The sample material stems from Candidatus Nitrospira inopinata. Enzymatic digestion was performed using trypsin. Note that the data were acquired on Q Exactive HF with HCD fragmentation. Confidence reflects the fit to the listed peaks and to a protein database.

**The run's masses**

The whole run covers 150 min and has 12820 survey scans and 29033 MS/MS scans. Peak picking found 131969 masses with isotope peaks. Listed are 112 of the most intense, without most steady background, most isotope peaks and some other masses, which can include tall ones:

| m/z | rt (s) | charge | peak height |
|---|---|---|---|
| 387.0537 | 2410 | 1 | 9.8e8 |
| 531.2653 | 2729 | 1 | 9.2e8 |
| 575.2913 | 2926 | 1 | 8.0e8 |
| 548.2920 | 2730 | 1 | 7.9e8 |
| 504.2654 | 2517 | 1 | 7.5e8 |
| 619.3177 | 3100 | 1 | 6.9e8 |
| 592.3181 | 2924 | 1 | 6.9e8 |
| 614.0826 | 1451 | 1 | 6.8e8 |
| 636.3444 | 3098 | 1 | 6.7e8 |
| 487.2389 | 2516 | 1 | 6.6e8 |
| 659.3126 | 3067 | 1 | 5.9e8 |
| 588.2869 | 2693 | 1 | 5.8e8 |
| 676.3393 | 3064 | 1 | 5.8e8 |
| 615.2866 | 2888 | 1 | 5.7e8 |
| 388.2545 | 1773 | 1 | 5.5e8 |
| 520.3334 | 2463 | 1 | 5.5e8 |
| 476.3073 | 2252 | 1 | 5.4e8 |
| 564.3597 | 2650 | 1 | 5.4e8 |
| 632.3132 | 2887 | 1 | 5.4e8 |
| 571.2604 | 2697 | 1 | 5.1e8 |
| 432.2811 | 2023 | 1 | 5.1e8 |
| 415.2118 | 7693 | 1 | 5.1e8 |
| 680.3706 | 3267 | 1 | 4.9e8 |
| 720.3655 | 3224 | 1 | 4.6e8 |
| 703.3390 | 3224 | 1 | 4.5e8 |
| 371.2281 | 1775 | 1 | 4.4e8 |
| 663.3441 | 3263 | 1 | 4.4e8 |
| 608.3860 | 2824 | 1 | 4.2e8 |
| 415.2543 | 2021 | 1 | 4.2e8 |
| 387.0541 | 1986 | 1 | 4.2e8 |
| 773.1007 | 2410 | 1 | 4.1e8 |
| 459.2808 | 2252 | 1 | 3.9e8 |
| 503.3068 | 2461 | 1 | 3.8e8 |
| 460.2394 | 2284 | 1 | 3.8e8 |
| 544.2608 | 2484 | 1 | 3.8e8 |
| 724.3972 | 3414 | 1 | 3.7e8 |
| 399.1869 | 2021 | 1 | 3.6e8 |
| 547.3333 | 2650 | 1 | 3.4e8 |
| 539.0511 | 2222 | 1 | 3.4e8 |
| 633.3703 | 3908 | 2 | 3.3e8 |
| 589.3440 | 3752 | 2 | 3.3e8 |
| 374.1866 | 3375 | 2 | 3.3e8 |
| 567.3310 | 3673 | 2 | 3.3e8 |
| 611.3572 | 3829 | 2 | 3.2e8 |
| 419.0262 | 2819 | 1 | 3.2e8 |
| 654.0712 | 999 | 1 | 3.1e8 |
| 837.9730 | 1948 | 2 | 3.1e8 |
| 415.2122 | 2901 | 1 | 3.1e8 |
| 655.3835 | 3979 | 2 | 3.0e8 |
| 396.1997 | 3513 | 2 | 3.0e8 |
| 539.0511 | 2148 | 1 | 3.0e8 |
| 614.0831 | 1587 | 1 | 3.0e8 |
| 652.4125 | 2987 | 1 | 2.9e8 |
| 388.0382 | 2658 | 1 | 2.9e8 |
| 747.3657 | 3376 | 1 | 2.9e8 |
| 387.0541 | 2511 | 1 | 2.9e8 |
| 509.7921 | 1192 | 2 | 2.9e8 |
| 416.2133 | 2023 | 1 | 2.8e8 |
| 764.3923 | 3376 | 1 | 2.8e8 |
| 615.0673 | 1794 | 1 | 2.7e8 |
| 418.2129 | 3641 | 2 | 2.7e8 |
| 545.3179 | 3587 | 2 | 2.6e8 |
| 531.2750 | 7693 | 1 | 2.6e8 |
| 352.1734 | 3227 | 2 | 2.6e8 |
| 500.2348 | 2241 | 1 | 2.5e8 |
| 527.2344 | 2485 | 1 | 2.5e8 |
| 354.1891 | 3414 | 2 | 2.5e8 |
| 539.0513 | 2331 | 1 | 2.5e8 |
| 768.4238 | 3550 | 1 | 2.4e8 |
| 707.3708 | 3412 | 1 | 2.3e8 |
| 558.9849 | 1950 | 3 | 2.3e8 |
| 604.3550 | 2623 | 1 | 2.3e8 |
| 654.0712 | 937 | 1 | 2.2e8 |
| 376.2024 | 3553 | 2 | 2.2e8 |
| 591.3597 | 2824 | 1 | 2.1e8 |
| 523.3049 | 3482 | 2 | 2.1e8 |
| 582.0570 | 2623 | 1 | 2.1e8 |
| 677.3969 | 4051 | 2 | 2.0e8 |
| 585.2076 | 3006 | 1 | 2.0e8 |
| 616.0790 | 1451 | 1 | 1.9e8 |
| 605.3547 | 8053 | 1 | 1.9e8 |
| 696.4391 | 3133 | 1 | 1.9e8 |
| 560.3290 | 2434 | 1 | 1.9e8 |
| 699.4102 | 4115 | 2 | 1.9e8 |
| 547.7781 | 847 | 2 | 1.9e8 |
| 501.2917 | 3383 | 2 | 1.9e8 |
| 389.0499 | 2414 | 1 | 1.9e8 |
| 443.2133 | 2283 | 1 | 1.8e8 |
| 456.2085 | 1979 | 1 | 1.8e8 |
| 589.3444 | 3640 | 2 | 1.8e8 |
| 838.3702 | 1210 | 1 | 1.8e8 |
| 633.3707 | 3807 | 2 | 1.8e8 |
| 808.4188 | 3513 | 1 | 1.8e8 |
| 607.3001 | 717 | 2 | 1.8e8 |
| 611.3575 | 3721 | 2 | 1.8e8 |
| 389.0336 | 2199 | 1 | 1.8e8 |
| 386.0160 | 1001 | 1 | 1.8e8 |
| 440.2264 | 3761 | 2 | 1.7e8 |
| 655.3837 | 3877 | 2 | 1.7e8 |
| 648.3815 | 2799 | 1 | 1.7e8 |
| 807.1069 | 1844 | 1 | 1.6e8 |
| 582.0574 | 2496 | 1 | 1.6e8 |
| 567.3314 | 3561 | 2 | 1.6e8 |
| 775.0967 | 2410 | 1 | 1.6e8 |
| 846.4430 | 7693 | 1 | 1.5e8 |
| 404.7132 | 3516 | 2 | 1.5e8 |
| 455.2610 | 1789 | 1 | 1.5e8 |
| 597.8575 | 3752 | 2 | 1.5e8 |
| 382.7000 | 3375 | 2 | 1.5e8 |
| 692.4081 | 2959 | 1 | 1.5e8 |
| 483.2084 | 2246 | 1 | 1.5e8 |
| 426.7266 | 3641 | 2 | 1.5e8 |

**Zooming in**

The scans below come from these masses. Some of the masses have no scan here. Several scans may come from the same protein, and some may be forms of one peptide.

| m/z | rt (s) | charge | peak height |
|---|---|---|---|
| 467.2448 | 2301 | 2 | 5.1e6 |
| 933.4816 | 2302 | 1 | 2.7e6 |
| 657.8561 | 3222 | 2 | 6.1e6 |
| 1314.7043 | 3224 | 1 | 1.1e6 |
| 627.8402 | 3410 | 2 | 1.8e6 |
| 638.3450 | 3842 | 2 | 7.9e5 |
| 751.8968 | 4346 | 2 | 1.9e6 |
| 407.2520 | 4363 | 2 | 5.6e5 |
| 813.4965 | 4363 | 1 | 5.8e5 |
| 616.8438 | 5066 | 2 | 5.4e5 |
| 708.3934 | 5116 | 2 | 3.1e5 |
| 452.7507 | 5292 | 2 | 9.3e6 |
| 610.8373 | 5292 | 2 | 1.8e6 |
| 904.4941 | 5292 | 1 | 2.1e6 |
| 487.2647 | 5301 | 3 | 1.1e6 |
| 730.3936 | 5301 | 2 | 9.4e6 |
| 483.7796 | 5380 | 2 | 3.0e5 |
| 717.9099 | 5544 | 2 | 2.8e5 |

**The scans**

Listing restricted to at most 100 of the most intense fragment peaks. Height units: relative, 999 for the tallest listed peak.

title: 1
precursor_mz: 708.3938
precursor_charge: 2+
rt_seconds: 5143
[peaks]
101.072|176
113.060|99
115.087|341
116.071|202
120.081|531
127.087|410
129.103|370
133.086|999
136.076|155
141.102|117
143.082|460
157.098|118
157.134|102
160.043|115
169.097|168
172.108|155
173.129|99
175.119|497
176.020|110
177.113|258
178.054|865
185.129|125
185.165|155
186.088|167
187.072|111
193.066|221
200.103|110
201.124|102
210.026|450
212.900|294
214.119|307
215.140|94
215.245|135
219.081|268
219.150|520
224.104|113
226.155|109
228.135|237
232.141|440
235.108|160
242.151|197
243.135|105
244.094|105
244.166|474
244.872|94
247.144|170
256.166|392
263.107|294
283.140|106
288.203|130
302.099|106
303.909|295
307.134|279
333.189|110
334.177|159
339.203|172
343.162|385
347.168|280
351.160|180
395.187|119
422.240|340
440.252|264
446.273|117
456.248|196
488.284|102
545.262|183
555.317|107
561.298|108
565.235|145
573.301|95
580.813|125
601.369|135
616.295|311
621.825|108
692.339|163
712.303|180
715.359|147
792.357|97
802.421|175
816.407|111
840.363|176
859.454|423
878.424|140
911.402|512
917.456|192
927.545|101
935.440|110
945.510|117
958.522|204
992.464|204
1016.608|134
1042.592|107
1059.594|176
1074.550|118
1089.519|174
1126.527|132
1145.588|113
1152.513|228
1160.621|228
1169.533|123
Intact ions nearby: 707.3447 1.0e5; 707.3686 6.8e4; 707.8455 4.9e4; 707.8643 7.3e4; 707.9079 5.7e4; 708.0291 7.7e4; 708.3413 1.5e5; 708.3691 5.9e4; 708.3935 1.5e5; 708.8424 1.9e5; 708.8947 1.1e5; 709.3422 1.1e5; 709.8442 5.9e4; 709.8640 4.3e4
Interpreted peaks: y2 (244.17); y8 (859.45); y9 (958.52); y11 (1160.62); y11++ (580.81); b1 (143.08); b2 (256.17); b8 (816.41); y1-H2O (129.10); y2-H2O (226.16); b3-H2O (339.20); b4-H2O (440.25); a1 (115.09)
Rank 1: [Carbamyl]-VITTVGSDDKIPK
Reliability: fairly high, 85%
From: Putative NAD-dependent alcohol dehydrogenase (NITINOP_2908, A0A0S4KXH7, Candidatus Nitrospira)

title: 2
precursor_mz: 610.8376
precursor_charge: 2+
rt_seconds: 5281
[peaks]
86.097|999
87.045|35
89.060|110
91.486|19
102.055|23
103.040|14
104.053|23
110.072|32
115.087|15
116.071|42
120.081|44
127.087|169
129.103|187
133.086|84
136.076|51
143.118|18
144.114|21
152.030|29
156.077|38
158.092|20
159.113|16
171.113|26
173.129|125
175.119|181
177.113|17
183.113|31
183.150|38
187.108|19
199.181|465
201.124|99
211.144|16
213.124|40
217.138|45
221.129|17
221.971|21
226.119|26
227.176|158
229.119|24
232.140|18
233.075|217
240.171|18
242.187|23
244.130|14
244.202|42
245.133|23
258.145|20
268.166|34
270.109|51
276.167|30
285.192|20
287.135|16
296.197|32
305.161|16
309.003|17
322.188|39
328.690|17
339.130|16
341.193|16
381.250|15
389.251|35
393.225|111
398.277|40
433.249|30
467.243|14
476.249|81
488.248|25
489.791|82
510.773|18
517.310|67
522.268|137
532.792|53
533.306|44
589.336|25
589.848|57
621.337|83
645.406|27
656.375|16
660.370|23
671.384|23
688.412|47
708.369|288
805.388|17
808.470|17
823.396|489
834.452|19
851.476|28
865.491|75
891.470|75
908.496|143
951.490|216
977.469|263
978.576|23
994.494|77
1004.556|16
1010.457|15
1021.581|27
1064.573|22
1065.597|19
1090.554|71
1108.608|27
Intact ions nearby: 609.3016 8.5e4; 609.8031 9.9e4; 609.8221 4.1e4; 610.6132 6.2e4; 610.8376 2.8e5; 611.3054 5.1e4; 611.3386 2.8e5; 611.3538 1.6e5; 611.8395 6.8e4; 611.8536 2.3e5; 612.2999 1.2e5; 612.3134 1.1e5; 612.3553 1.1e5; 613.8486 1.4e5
Interpreted peaks: none
Rank 1: no peptide assigned

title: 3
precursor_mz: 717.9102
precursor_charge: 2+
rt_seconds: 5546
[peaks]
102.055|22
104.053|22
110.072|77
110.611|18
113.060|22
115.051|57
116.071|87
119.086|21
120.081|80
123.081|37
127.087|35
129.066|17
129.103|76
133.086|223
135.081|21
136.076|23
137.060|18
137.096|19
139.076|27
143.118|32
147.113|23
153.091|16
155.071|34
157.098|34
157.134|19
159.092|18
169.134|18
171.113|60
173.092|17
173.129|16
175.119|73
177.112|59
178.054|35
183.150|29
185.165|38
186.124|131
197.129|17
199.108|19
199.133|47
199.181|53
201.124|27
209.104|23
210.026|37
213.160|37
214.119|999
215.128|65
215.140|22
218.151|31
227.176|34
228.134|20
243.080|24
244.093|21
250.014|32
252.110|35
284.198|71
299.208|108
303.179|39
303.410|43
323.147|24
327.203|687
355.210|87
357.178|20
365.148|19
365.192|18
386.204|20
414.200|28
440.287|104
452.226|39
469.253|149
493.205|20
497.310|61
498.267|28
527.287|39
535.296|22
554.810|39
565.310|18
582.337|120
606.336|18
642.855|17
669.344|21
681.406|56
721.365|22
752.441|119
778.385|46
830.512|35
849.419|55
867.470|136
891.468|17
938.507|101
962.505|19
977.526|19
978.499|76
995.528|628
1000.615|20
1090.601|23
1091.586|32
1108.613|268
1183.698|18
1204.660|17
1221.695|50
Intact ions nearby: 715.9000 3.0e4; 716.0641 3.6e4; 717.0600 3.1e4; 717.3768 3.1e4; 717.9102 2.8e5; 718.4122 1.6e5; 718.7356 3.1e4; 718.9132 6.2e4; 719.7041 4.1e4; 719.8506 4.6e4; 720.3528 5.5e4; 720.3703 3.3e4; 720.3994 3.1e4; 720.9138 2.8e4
Interpreted peaks: y1 (147.11); y2 (218.15); y3 (355.21); y4 (469.25); y5 (582.34); y6 (681.41); y7 (752.44); y8 (867.47); y9 (938.51); y10 (995.53); y10++ (498.27); y11 (1108.61); y11++ (554.81); y12 (1221.70); b1 (115.05); b2 (214.12); b3 (327.20); b4 (440.29); b5 (497.31); y1-H2O (129.10); y2-NH3 (201.12); y4-NH3 (452.23); y5-NH3 (565.31); y10-H2O (977.53); y10-NH3 (978.50); y11-H2O (1090.60); y11-NH3 (1091.59); y12-NH3 (1204.66); a2 (186.12); a3 (299.21); internal GA (129.07); internal LG-CO (143.12); internal LG (171.11); internal VL-CO (185.17); internal LL-CO (199.18); internal HA (209.10); internal VL (213.16); internal LL (227.18); internal IN (228.13); internal GAD (244.09); internal NH (252.11); internal LLG (284.20); internal NHA (323.15); internal LGAD (357.18); internal INH (365.19); immonium H (110.07)
Rank 1: [Carbamyl]-AVLLGADAVINHAK
Reliability: fairly high, 90%
From: Putative NAD-dependent alcohol dehydrogenase (NITINOP_2908, A0A0S4KXH7, Candidatus Nitrospira)

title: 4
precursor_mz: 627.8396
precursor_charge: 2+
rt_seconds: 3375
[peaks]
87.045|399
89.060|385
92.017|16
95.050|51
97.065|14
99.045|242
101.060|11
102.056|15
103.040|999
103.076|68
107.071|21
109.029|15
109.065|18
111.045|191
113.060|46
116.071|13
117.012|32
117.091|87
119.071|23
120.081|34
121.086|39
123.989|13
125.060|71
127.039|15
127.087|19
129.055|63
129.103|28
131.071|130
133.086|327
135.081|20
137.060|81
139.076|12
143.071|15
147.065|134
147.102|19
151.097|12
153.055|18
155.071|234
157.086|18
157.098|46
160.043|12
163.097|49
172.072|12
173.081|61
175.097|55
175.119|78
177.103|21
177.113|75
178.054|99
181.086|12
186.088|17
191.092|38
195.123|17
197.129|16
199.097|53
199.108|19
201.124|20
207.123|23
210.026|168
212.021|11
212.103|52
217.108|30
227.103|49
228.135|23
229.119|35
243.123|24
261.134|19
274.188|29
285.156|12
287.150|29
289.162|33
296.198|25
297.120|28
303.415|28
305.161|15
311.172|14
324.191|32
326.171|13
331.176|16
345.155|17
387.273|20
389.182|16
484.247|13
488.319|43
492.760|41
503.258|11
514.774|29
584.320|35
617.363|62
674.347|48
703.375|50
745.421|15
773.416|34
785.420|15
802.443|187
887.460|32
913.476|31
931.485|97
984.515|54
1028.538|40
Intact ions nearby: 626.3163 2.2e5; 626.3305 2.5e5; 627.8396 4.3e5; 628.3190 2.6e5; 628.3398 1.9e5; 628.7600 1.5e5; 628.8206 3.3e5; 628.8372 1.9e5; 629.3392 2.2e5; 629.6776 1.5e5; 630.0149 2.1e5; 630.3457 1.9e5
Interpreted peaks: y1 (175.12); y2 (274.19); y3 (387.27); y4 (488.32); y5 (617.36); y6 (745.42); y7 (802.44); y8 (931.49); b3 (324.19); y7-NH3 (785.42); y8-H2O (913.48); a2 (197.13); a3 (296.20); immonium E (102.06)
Rank 1: [Gln->pyro-Glu]-QLVEGQETLVR
Reliability: fairly high, 90%
From: Ferritin/DPS domain-containing protein (NITINOP_1435, A0A0S4KTB6, Candidatus Nitrospira)

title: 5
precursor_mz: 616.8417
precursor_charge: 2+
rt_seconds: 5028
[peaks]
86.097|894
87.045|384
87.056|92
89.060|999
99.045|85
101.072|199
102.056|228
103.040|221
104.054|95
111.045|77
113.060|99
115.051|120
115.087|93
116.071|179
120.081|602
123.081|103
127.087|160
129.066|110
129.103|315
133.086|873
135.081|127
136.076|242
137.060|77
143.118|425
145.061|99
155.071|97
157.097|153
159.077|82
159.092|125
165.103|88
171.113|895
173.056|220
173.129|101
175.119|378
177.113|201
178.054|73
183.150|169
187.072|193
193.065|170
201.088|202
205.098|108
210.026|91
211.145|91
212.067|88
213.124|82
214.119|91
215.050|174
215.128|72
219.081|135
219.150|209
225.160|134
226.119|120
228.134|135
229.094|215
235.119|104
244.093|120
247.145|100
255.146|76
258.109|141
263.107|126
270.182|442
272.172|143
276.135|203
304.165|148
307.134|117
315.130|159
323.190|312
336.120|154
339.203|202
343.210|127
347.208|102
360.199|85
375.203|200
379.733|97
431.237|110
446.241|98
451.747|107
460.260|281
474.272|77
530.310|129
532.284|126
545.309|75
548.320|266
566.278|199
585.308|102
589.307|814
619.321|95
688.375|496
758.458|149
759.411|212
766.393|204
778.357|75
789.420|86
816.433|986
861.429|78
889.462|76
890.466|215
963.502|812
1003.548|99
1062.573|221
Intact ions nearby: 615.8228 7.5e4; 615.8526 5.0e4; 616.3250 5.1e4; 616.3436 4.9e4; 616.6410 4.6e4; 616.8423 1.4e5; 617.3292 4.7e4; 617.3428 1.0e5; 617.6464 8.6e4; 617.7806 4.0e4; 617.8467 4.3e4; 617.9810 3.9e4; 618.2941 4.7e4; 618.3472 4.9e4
Interpreted peaks: y1 (175.12); y3 (360.20); y4 (431.24); y5 (532.28); y6 (589.31); y7 (688.38); y8 (759.41); y9 (816.43); y10 (963.50); y11 (1062.57); b2 (171.11); b3 (270.18); b5 (474.27); b6 (545.31); a2 (143.12); internal GAV (228.13); internal FGA (276.14); internal VFG (304.17); internal VFGA (375.20); immonium Q (101.07); immonium F (120.08)
Rank 1: AVVFGAVGTAGQR
Reliability: high, 99%
From: aldehyde dehydrogenase (NAD(+)) (NITINOP_2690, A0A0S4KWV5, Candidatus Nitrospira)

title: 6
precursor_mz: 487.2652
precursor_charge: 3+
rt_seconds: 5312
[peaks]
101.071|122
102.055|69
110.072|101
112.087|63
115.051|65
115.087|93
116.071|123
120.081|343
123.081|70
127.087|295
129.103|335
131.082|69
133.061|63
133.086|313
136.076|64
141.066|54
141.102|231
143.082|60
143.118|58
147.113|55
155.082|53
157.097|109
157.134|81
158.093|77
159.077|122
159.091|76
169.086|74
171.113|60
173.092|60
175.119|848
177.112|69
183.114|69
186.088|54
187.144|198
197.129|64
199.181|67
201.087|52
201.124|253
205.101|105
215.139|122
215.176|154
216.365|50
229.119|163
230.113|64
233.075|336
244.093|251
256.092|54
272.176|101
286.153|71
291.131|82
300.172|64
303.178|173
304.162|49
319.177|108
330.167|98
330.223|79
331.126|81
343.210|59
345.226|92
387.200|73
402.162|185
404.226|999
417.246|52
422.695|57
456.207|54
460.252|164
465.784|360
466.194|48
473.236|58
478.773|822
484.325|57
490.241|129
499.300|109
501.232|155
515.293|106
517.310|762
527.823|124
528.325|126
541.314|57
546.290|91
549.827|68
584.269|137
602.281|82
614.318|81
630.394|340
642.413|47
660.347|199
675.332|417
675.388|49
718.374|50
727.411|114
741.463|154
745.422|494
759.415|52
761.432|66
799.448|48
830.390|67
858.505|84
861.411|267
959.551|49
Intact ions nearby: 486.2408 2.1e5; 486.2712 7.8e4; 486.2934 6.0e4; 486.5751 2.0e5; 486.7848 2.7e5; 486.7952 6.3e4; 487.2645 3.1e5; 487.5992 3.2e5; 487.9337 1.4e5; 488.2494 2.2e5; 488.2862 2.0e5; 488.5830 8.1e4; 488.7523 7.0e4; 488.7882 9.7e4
Interpreted peaks: y1 (175.12); y2 (303.18); y3 (404.23); y4 (517.31); y5 (630.39); y6 (745.42); y7 (858.51); y8 (959.55); b2 (159.08); b4 (402.16); b5 (501.23); b6 (602.28); b8 (830.39); y1-NH3 (158.09); y2-NH3 (286.15); y3-NH3 (387.20); y4-H2O (499.30); y6-H2O (727.41); b2-H2O (141.07); b3-H2O (256.09); b6-H2O (584.27); a2 (131.08); a5 (473.24); internal TID (330.17); internal SDQ (331.13); immonium Q (101.07); immonium R-NH3 (112.09)
Rank 1: ASDQVTIDLLTQR
Reliability: high, 99%
From: Ferritin/DPS domain-containing protein (NITINOP_1435, A0A0S4KTB6, Candidatus Nitrospira)

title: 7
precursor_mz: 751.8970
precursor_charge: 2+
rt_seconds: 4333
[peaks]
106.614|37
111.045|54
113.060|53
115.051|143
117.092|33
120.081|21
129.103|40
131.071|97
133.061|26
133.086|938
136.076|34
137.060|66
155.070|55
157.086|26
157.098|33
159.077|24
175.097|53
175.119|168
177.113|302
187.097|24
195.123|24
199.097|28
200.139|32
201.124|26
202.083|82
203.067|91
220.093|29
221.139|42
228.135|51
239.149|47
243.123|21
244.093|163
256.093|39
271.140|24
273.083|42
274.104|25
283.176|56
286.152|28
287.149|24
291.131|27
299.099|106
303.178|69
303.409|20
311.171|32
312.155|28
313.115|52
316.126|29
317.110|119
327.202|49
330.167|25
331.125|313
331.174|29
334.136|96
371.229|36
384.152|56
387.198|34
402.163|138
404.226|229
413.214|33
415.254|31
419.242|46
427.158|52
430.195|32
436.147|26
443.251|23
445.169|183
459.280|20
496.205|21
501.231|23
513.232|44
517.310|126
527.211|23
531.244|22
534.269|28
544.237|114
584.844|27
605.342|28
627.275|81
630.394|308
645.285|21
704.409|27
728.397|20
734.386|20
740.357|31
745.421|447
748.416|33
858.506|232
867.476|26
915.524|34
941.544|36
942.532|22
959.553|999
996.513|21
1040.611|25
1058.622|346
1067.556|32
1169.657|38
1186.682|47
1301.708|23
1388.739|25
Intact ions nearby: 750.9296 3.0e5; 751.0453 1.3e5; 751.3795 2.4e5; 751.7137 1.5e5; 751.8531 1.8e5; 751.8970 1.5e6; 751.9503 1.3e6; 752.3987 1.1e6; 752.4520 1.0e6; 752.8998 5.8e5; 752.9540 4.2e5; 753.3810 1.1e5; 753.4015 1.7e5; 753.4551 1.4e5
Against scan 6, this peptide measures about 43.01 Da heavier. Recurring here: scan 6's y1, y2, y3, y4, y5, y6, y7 and y8. Shifted by that mass: scan 6's b2 to 202.08, b4 to 445.17, b5 to 544.24, b6 to 645.29.
Interpreted peaks: y1 (175.12); y2 (303.18); y3 (404.23); y4 (517.31); y5 (630.39); y6 (745.42); y7 (858.51); y8 (959.55); y9 (1058.62); y10 (1186.68); y11 (1301.71); y12 (1388.74); b1 (115.05); b2 (202.08); b3 (317.11); b4 (445.17); b5 (544.24); b6 (645.29); y2-NH3 (286.15); y3-NH3 (387.20); y6-NH3 (728.40); y8-H2O (941.54); y8-NH3 (942.53); y9-H2O (1040.61); y10-NH3 (1169.66); y10-H2O++ (584.84); b3-H2O (299.10); b4-H2O (427.16); b5-NH3 (527.21); b6-H2O (627.28); b7-H2O (740.36); internal QV-CO (200.14); internal VT (201.12); internal SD (203.07); internal QV (228.14); internal DQ (244.09); internal TID-H2O (312.16); internal SDQ-H2O (313.12); internal TID (330.17); internal SDQ (331.13); internal SDQV (430.20); internal TIDL (443.25)
Rank 1: [Carbamyl]-ASDQVTIDLLTQR
Reliability: fairly high, 85%
From: Ferritin/DPS domain-containing protein (NITINOP_1435, A0A0S4KTB6, Candidatus Nitrospira)

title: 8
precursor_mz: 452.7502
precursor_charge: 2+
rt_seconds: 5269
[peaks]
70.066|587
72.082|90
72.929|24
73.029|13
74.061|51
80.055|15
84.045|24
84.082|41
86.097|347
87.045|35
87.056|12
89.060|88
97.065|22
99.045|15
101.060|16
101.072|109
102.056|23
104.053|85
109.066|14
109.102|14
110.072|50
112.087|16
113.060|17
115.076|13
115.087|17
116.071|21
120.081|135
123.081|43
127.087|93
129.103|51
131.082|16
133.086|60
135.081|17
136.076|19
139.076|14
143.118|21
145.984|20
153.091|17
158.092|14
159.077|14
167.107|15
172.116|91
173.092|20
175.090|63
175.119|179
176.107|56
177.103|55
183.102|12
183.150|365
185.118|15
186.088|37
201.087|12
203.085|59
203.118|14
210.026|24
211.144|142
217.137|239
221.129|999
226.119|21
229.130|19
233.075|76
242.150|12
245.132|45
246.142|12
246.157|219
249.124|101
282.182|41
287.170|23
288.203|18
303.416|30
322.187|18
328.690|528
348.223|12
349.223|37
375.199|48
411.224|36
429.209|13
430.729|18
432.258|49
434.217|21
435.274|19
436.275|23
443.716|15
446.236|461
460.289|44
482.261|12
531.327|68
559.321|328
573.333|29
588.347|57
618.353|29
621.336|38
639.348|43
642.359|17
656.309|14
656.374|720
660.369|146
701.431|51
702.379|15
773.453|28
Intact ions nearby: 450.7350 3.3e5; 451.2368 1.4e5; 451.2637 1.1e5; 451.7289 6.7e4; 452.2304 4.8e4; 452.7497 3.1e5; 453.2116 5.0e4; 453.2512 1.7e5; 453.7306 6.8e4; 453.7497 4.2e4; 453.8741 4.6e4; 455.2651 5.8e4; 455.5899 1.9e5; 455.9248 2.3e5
Interpreted peaks: y1 (175.12); y2 (246.16); y3 (375.20); y4 (446.24); y5 (559.32); y6 (656.37); y6++ (328.69); b2 (249.12); y1-NH3 (158.09); y2-NH3 (229.13); y4-NH3 (429.21); y6-NH3 (639.35); a1 (74.06); a2 (221.13); internal AE-CO (173.09); internal PL-CO (183.15); internal AE (201.09); internal PL (211.14); internal PLA (282.18); internal PLAE (411.22); internal PLAEA (482.26); immonium P (70.07); immonium E-H2O (84.05); immonium L/I (86.10); immonium E (102.06); immonium R-NH3 (112.09); immonium F (120.08)
Rank 1: TFPLAEAR
Reliability: high, 99%
From: Putative NAD-dependent alcohol dehydrogenase (NITINOP_2908, A0A0S4KXH7, Candidatus Nitrospira)

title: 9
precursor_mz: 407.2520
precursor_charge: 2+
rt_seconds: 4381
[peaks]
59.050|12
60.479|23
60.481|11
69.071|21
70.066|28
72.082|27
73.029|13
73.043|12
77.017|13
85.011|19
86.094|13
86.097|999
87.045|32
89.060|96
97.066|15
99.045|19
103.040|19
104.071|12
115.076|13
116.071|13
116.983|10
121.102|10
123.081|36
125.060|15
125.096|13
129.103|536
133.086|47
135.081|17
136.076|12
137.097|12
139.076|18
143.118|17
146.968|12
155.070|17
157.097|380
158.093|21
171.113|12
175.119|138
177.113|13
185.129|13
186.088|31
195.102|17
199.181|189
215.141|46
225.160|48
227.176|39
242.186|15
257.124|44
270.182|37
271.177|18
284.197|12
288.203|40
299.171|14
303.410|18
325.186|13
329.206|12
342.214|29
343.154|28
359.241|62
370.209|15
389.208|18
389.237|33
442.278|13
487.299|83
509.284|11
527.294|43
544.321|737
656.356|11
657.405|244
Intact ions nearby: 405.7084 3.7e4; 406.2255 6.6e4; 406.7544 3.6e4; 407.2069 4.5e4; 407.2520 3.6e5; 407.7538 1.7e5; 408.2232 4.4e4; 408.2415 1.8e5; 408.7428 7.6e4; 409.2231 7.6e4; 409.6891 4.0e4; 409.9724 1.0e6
Interpreted peaks: y1 (175.12); y2 (288.20); y3 (359.24); y4 (487.30); y5 (544.32); y6 (657.41); y6++ (329.21); b1 (157.10); b2 (270.18); y1-NH3 (158.09); y2-NH3 (271.18); y3-NH3 (342.21); y5-NH3 (527.29); a1 (129.10); a2 (242.19); internal IG-CO (143.12); internal IG (171.11); internal AL (185.13); internal GQ (186.09); internal GQA (257.12); internal IGQ (299.17); internal IGQA (370.21); immonium L/I (86.10)
Rank 1: [Carbamyl]-LIGQALR
Reliability: fairly high, 90%
From: aldehyde dehydrogenase (NAD(+)) (NITINOP_2690, A0A0S4KWV5, Candidatus Nitrospira)

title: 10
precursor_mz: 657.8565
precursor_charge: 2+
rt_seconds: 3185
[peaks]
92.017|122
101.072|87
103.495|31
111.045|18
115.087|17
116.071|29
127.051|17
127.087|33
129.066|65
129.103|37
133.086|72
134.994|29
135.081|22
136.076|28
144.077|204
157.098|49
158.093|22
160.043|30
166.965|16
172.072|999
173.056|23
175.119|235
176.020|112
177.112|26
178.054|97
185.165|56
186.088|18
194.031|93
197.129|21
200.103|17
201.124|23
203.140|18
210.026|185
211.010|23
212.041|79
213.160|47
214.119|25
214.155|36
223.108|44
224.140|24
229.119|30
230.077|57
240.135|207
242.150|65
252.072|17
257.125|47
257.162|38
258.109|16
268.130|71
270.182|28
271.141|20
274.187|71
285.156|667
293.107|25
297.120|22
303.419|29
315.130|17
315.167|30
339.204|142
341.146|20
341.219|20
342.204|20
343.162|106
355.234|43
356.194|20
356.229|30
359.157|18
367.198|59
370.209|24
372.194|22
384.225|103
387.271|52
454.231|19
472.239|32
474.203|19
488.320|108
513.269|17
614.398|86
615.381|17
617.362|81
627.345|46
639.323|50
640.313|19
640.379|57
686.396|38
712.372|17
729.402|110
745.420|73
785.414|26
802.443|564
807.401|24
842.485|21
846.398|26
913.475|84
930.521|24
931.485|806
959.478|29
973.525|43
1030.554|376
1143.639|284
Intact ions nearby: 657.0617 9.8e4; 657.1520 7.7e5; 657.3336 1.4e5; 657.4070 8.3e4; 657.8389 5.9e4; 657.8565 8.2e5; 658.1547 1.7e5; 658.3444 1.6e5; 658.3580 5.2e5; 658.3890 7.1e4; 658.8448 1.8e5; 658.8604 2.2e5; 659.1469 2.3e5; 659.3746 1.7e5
Relative to scan 4, the neutral mass is about 60.03 Da heavier. Recurring here: scan 4's y1, y2, y3, y4, y5, y6, y7 and y8. Moved by the same mass: that scan's b3 to 384.23.
Interpreted peaks: y1 (175.12); y2 (274.19); y3 (387.27); y4 (488.32); y5 (617.36); y6 (745.42); y7 (802.44); y8 (931.49); y9 (1030.55); y10 (1143.64); b1 (172.07); b2 (285.16); b3 (384.23); b4 (513.27); y1-NH3 (158.09); y7-NH3 (785.41); y8-H2O (913.48); b2-NH3 (268.13); b3-NH3 (367.20); a1 (144.08); a2 (257.16); a3 (356.23); internal LV-CO (185.17); internal GQ (186.09); internal VE-CO (201.12); internal LV (213.16); internal VE (229.12); internal QE (258.11); internal EGQ-H2O (297.12); internal EGQ (315.13); internal QET-H2O (341.15); internal LVE (342.20); internal QET (359.16); internal QETL (472.24); immonium Q (101.07)
Rank 1: [Carbamyl]-QLVEGQETLVR
Reliability: fairly high, 90%
From: Ferritin/DPS domain-containing protein (NITINOP_1435, A0A0S4KTB6, Candidatus Nitrospira)

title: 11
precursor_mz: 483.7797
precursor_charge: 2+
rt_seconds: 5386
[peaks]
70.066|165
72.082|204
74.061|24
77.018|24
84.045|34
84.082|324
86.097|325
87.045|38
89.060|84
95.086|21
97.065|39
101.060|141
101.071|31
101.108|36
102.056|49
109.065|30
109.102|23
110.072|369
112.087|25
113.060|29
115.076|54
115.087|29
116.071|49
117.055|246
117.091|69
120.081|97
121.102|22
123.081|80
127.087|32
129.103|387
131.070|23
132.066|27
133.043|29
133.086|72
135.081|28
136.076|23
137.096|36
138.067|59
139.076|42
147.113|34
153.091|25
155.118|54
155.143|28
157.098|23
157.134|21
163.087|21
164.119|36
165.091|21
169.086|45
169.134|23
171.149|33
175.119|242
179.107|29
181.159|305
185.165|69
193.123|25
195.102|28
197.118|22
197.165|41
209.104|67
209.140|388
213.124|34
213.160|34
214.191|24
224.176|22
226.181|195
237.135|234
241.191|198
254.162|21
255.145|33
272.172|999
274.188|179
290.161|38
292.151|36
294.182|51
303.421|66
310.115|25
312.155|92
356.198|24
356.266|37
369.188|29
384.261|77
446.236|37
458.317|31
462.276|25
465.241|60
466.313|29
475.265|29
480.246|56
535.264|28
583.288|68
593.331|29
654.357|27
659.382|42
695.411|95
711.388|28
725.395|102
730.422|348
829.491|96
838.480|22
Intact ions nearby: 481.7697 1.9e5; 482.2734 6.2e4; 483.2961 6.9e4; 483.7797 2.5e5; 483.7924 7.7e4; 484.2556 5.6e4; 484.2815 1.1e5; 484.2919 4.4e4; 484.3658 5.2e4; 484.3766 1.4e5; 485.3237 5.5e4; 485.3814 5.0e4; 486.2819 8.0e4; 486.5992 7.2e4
Interpreted peaks: y1 (175.12); y6 (659.38); y7 (730.42); y8 (829.49); b2 (237.14); b3-H2O (290.16); a2 (209.14); precursor-NH3++ (475.27); immonium V (72.08); immonium Q-NH3 (84.05); immonium Q (101.07); immonium H (110.07); immonium R-NH3 (112.09)
Rank 1: HVASVVAQR
Reliability: high, 98%
From: aldehyde dehydrogenase (NAD(+)) (NITINOP_2690, A0A0S4KWV5, Candidatus Nitrospira)

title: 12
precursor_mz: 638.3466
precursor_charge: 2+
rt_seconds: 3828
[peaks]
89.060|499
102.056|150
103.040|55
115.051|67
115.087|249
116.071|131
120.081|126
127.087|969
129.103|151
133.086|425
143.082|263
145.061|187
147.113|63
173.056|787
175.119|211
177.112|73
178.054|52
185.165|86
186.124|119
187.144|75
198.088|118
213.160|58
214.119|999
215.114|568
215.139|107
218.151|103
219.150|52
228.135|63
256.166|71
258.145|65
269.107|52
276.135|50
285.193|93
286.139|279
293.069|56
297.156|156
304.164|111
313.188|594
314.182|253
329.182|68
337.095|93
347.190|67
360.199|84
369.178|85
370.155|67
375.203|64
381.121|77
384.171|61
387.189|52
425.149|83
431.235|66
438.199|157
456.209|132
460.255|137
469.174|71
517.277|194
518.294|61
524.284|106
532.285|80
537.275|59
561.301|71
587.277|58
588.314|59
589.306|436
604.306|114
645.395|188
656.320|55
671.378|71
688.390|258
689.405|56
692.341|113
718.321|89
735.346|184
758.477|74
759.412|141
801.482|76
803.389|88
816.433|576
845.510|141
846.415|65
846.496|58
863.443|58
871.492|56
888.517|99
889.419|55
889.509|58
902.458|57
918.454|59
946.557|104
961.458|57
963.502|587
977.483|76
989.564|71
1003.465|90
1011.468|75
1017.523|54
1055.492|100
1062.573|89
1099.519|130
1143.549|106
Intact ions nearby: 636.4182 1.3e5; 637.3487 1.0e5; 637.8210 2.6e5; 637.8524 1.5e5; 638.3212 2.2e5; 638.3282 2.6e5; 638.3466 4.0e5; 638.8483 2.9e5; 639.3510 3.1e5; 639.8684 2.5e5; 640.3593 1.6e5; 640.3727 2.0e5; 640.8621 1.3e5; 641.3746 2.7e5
Against scan 5, the neutral mass is about 43.01 Da heavier. Shared peaks include scan 5's y3, y4, y5, y6, y8, y9, y10 and y11. Shifted by that mass: that scan's b2 to 214.12, b3 to 313.19, b5 to 517.28, b6 to 588.31.
Interpreted peaks: y1 (175.12); y3 (360.20); y4 (431.24); y5 (532.29); y6 (589.31); y8 (759.41); y9 (816.43); y10 (963.50); y11 (1062.57); b1 (115.05); b2 (214.12); b3 (313.19); b4 (460.26); b5 (517.28); b6 (588.31); a2 (186.12); a3 (285.19); internal GAV (228.14); internal VGT (258.15); internal FGA (276.14); internal VFG (304.16); internal AVGT (329.18); internal VFGA (375.20); immonium F (120.08)
Rank 1: [Carbamyl]-AVVFGAVGTAGQR
Reliability: fairly high, 90%
From: aldehyde dehydrogenase (NAD(+)) (NITINOP_2690, A0A0S4KWV5, Candidatus Nitrospira)

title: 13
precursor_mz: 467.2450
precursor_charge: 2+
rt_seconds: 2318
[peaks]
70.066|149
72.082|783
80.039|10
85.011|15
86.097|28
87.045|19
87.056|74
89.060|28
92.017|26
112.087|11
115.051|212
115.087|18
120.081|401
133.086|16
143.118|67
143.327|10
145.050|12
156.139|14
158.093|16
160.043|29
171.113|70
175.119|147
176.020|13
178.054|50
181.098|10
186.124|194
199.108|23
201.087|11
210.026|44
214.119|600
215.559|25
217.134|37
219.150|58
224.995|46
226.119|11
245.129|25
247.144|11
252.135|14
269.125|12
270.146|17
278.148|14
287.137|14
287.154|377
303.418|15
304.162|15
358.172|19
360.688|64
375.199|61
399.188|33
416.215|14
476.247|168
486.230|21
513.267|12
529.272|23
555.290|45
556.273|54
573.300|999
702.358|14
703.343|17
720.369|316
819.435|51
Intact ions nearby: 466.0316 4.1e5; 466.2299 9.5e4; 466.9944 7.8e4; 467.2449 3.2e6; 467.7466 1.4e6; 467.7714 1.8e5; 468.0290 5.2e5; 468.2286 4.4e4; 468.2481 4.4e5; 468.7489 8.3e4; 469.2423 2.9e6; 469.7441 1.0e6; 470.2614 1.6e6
Interpreted peaks: y1 (175.12); y2 (304.16); y3 (375.20); y4 (476.25); y5 (573.30); y5++ (287.15); y6 (720.37); y6++ (360.69); y7 (819.44); b1 (115.05); b2 (214.12); y1-NH3 (158.09); y2-NH3 (287.14); y3-NH3 (358.17); y5-H2O (555.29); y5-NH3 (556.27); y5-H2O++ (278.15); y6-H2O (702.36); y6-NH3 (703.34); a1 (87.06); a2 (186.12); internal PT-CO (171.11); internal PT-H2O (181.10); internal PT (199.11); internal AE (201.09); internal FP-CO (217.13); internal VF-CO (219.15); internal FP (245.13); internal VF (247.14); internal PTA-H2O (252.14); internal PTA (270.15); internal PTAE (399.19); immonium P (70.07); immonium V (72.08); immonium R-NH3 (112.09); immonium F (120.08)
Rank 1: [Carbamyl]-AVFPTAER
Reliability: fairly high, 90%
From: Ferritin/DPS domain-containing protein (NITINOP_1435, A0A0S4KTB6, Candidatus Nitrospira)

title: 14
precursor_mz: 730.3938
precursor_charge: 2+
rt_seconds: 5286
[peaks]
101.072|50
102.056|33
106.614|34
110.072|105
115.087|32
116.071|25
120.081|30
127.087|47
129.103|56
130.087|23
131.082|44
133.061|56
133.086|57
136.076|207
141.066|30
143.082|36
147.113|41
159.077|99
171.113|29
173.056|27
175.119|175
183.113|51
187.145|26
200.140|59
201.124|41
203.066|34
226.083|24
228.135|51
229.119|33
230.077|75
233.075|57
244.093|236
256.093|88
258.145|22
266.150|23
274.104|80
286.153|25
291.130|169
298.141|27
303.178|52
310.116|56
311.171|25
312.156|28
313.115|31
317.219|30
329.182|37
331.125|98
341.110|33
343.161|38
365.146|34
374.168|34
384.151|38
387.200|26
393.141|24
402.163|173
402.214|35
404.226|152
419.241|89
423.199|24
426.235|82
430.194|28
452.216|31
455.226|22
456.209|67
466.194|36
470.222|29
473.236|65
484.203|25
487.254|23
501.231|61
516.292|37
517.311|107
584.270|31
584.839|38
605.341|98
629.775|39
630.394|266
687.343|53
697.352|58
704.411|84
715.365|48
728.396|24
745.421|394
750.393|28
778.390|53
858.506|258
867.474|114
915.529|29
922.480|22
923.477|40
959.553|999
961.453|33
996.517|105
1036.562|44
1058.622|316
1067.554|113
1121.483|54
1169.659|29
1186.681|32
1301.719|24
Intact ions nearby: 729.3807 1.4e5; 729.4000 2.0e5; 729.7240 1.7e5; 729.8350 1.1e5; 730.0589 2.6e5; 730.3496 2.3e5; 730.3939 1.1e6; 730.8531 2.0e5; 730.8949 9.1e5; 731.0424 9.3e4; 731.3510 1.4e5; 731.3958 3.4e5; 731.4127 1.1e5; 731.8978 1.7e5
Same neutral mass as scan 6, at another charge and at about the same time. Recurring here: that scan's y1, y2, y3, y4, y5, y6, y7 and y8.
Interpreted peaks: y1 (175.12); y2 (303.18); y3 (404.23); y4 (517.31); y5 (630.39); y6 (745.42); y7 (858.51); y8 (959.55); y9 (1058.62); y10 (1186.68); y11 (1301.72); b2 (159.08); b3 (274.10); b4 (402.16); b5 (501.23); b7 (715.37); y2-NH3 (286.15); y3-NH3 (387.20); y6-NH3 (728.40); y10-NH3 (1169.66); y10-H2O++ (584.84); b2-H2O (141.07); b3-H2O (256.09); b4-H2O (384.15); b5-NH3 (484.20); b6-H2O (584.27); b7-H2O (697.35); a2 (131.08); a4 (374.17); a5 (473.24); internal VT-H2O (183.11); internal QV-CO (200.14); internal VT (201.12); internal SD (203.07); internal QV (228.14); internal ID (229.12); internal DQ (244.09); internal QVT-H2O (311.17); internal SDQ-H2O (313.12); internal QVT (329.18); internal SDQ (331.13); internal DQV (343.16); internal SDQV (430.19); immonium Q (101.07)
Rank 1: ASDQVTIDLLTQR
Reliability: high, 99%
From: Ferritin/DPS domain-containing protein (NITINOP_1435, A0A0S4KTB6, Candidatus Nitrospira)

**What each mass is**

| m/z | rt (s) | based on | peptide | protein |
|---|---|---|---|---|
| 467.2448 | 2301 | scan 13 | [Carbamyl]-AVFPTAER | Ferritin/DPS domain-containing protein (A0A0S4KTB6) |
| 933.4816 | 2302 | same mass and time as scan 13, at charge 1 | [Carbamyl]-AVFPTAER | Ferritin/DPS domain-containing protein (A0A0S4KTB6) |
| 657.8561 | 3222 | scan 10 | [Carbamyl]-QLVEGQETLVR | Ferritin/DPS domain-containing protein (A0A0S4KTB6) |
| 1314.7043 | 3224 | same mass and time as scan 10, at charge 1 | [Carbamyl]-QLVEGQETLVR | Ferritin/DPS domain-containing protein (A0A0S4KTB6) |
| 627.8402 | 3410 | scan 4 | [Gln->pyro-Glu]-QLVEGQETLVR | Ferritin/DPS domain-containing protein (A0A0S4KTB6) |
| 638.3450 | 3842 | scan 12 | [Carbamyl]-AVVFGAVGTAGQR | aldehyde dehydrogenase (NAD(+)) (A0A0S4KWV5) |
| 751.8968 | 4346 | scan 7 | [Carbamyl]-ASDQVTIDLLTQR | Ferritin/DPS domain-containing protein (A0A0S4KTB6) |
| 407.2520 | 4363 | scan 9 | [Carbamyl]-LIGQALR | aldehyde dehydrogenase (NAD(+)) (A0A0S4KWV5) |
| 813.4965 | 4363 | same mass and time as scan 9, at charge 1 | [Carbamyl]-LIGQALR | aldehyde dehydrogenase (NAD(+)) (A0A0S4KWV5) |
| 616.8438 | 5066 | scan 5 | AVVFGAVGTAGQR | aldehyde dehydrogenase (NAD(+)) (A0A0S4KWV5) |
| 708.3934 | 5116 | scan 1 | [Carbamyl]-VITTVGSDDKIPK | Putative NAD-dependent alcohol dehydrogenase (A0A0S4KXH7) |
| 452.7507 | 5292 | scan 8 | TFPLAEAR | Putative NAD-dependent alcohol dehydrogenase (A0A0S4KXH7) |
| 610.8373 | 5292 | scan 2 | unknown | - |
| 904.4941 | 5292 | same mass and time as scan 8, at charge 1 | TFPLAEAR | Putative NAD-dependent alcohol dehydrogenase (A0A0S4KXH7) |
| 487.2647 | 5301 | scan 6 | ASDQVTIDLLTQR | Ferritin/DPS domain-containing protein (A0A0S4KTB6) |
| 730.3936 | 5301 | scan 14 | ASDQVTIDLLTQR | Ferritin/DPS domain-containing protein (A0A0S4KTB6) |
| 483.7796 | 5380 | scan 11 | HVASVVAQR | aldehyde dehydrogenase (NAD(+)) (A0A0S4KWV5) |
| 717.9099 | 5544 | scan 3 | [Carbamyl]-AVLLGADAVINHAK | Putative NAD-dependent alcohol dehydrogenase (A0A0S4KXH7) |

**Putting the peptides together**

- Scans 1, 3 and 8: 3 peptides of Putative NAD-dependent alcohol dehydrogenase (NITINOP_2908, A0A0S4KXH7, Candidatus Nitrospira). These scans cover residues 194-220 and 316-323 of its 342 residues.
- Scans 4, 6, 7, 10, 13 and 14: 3 peptides of Ferritin/DPS domain-containing protein (NITINOP_1435, A0A0S4KTB6, Candidatus Nitrospira). These scans cover residues 120-130 and 134-154 of its 170 residues.
- Scans 5, 9, 11 and 12: 3 peptides of aldehyde dehydrogenase (NAD(+)) (NITINOP_2690, A0A0S4KWV5, Candidatus Nitrospira). These scans cover residues 86-92, 251-259 and 287-299 of its 509 residues.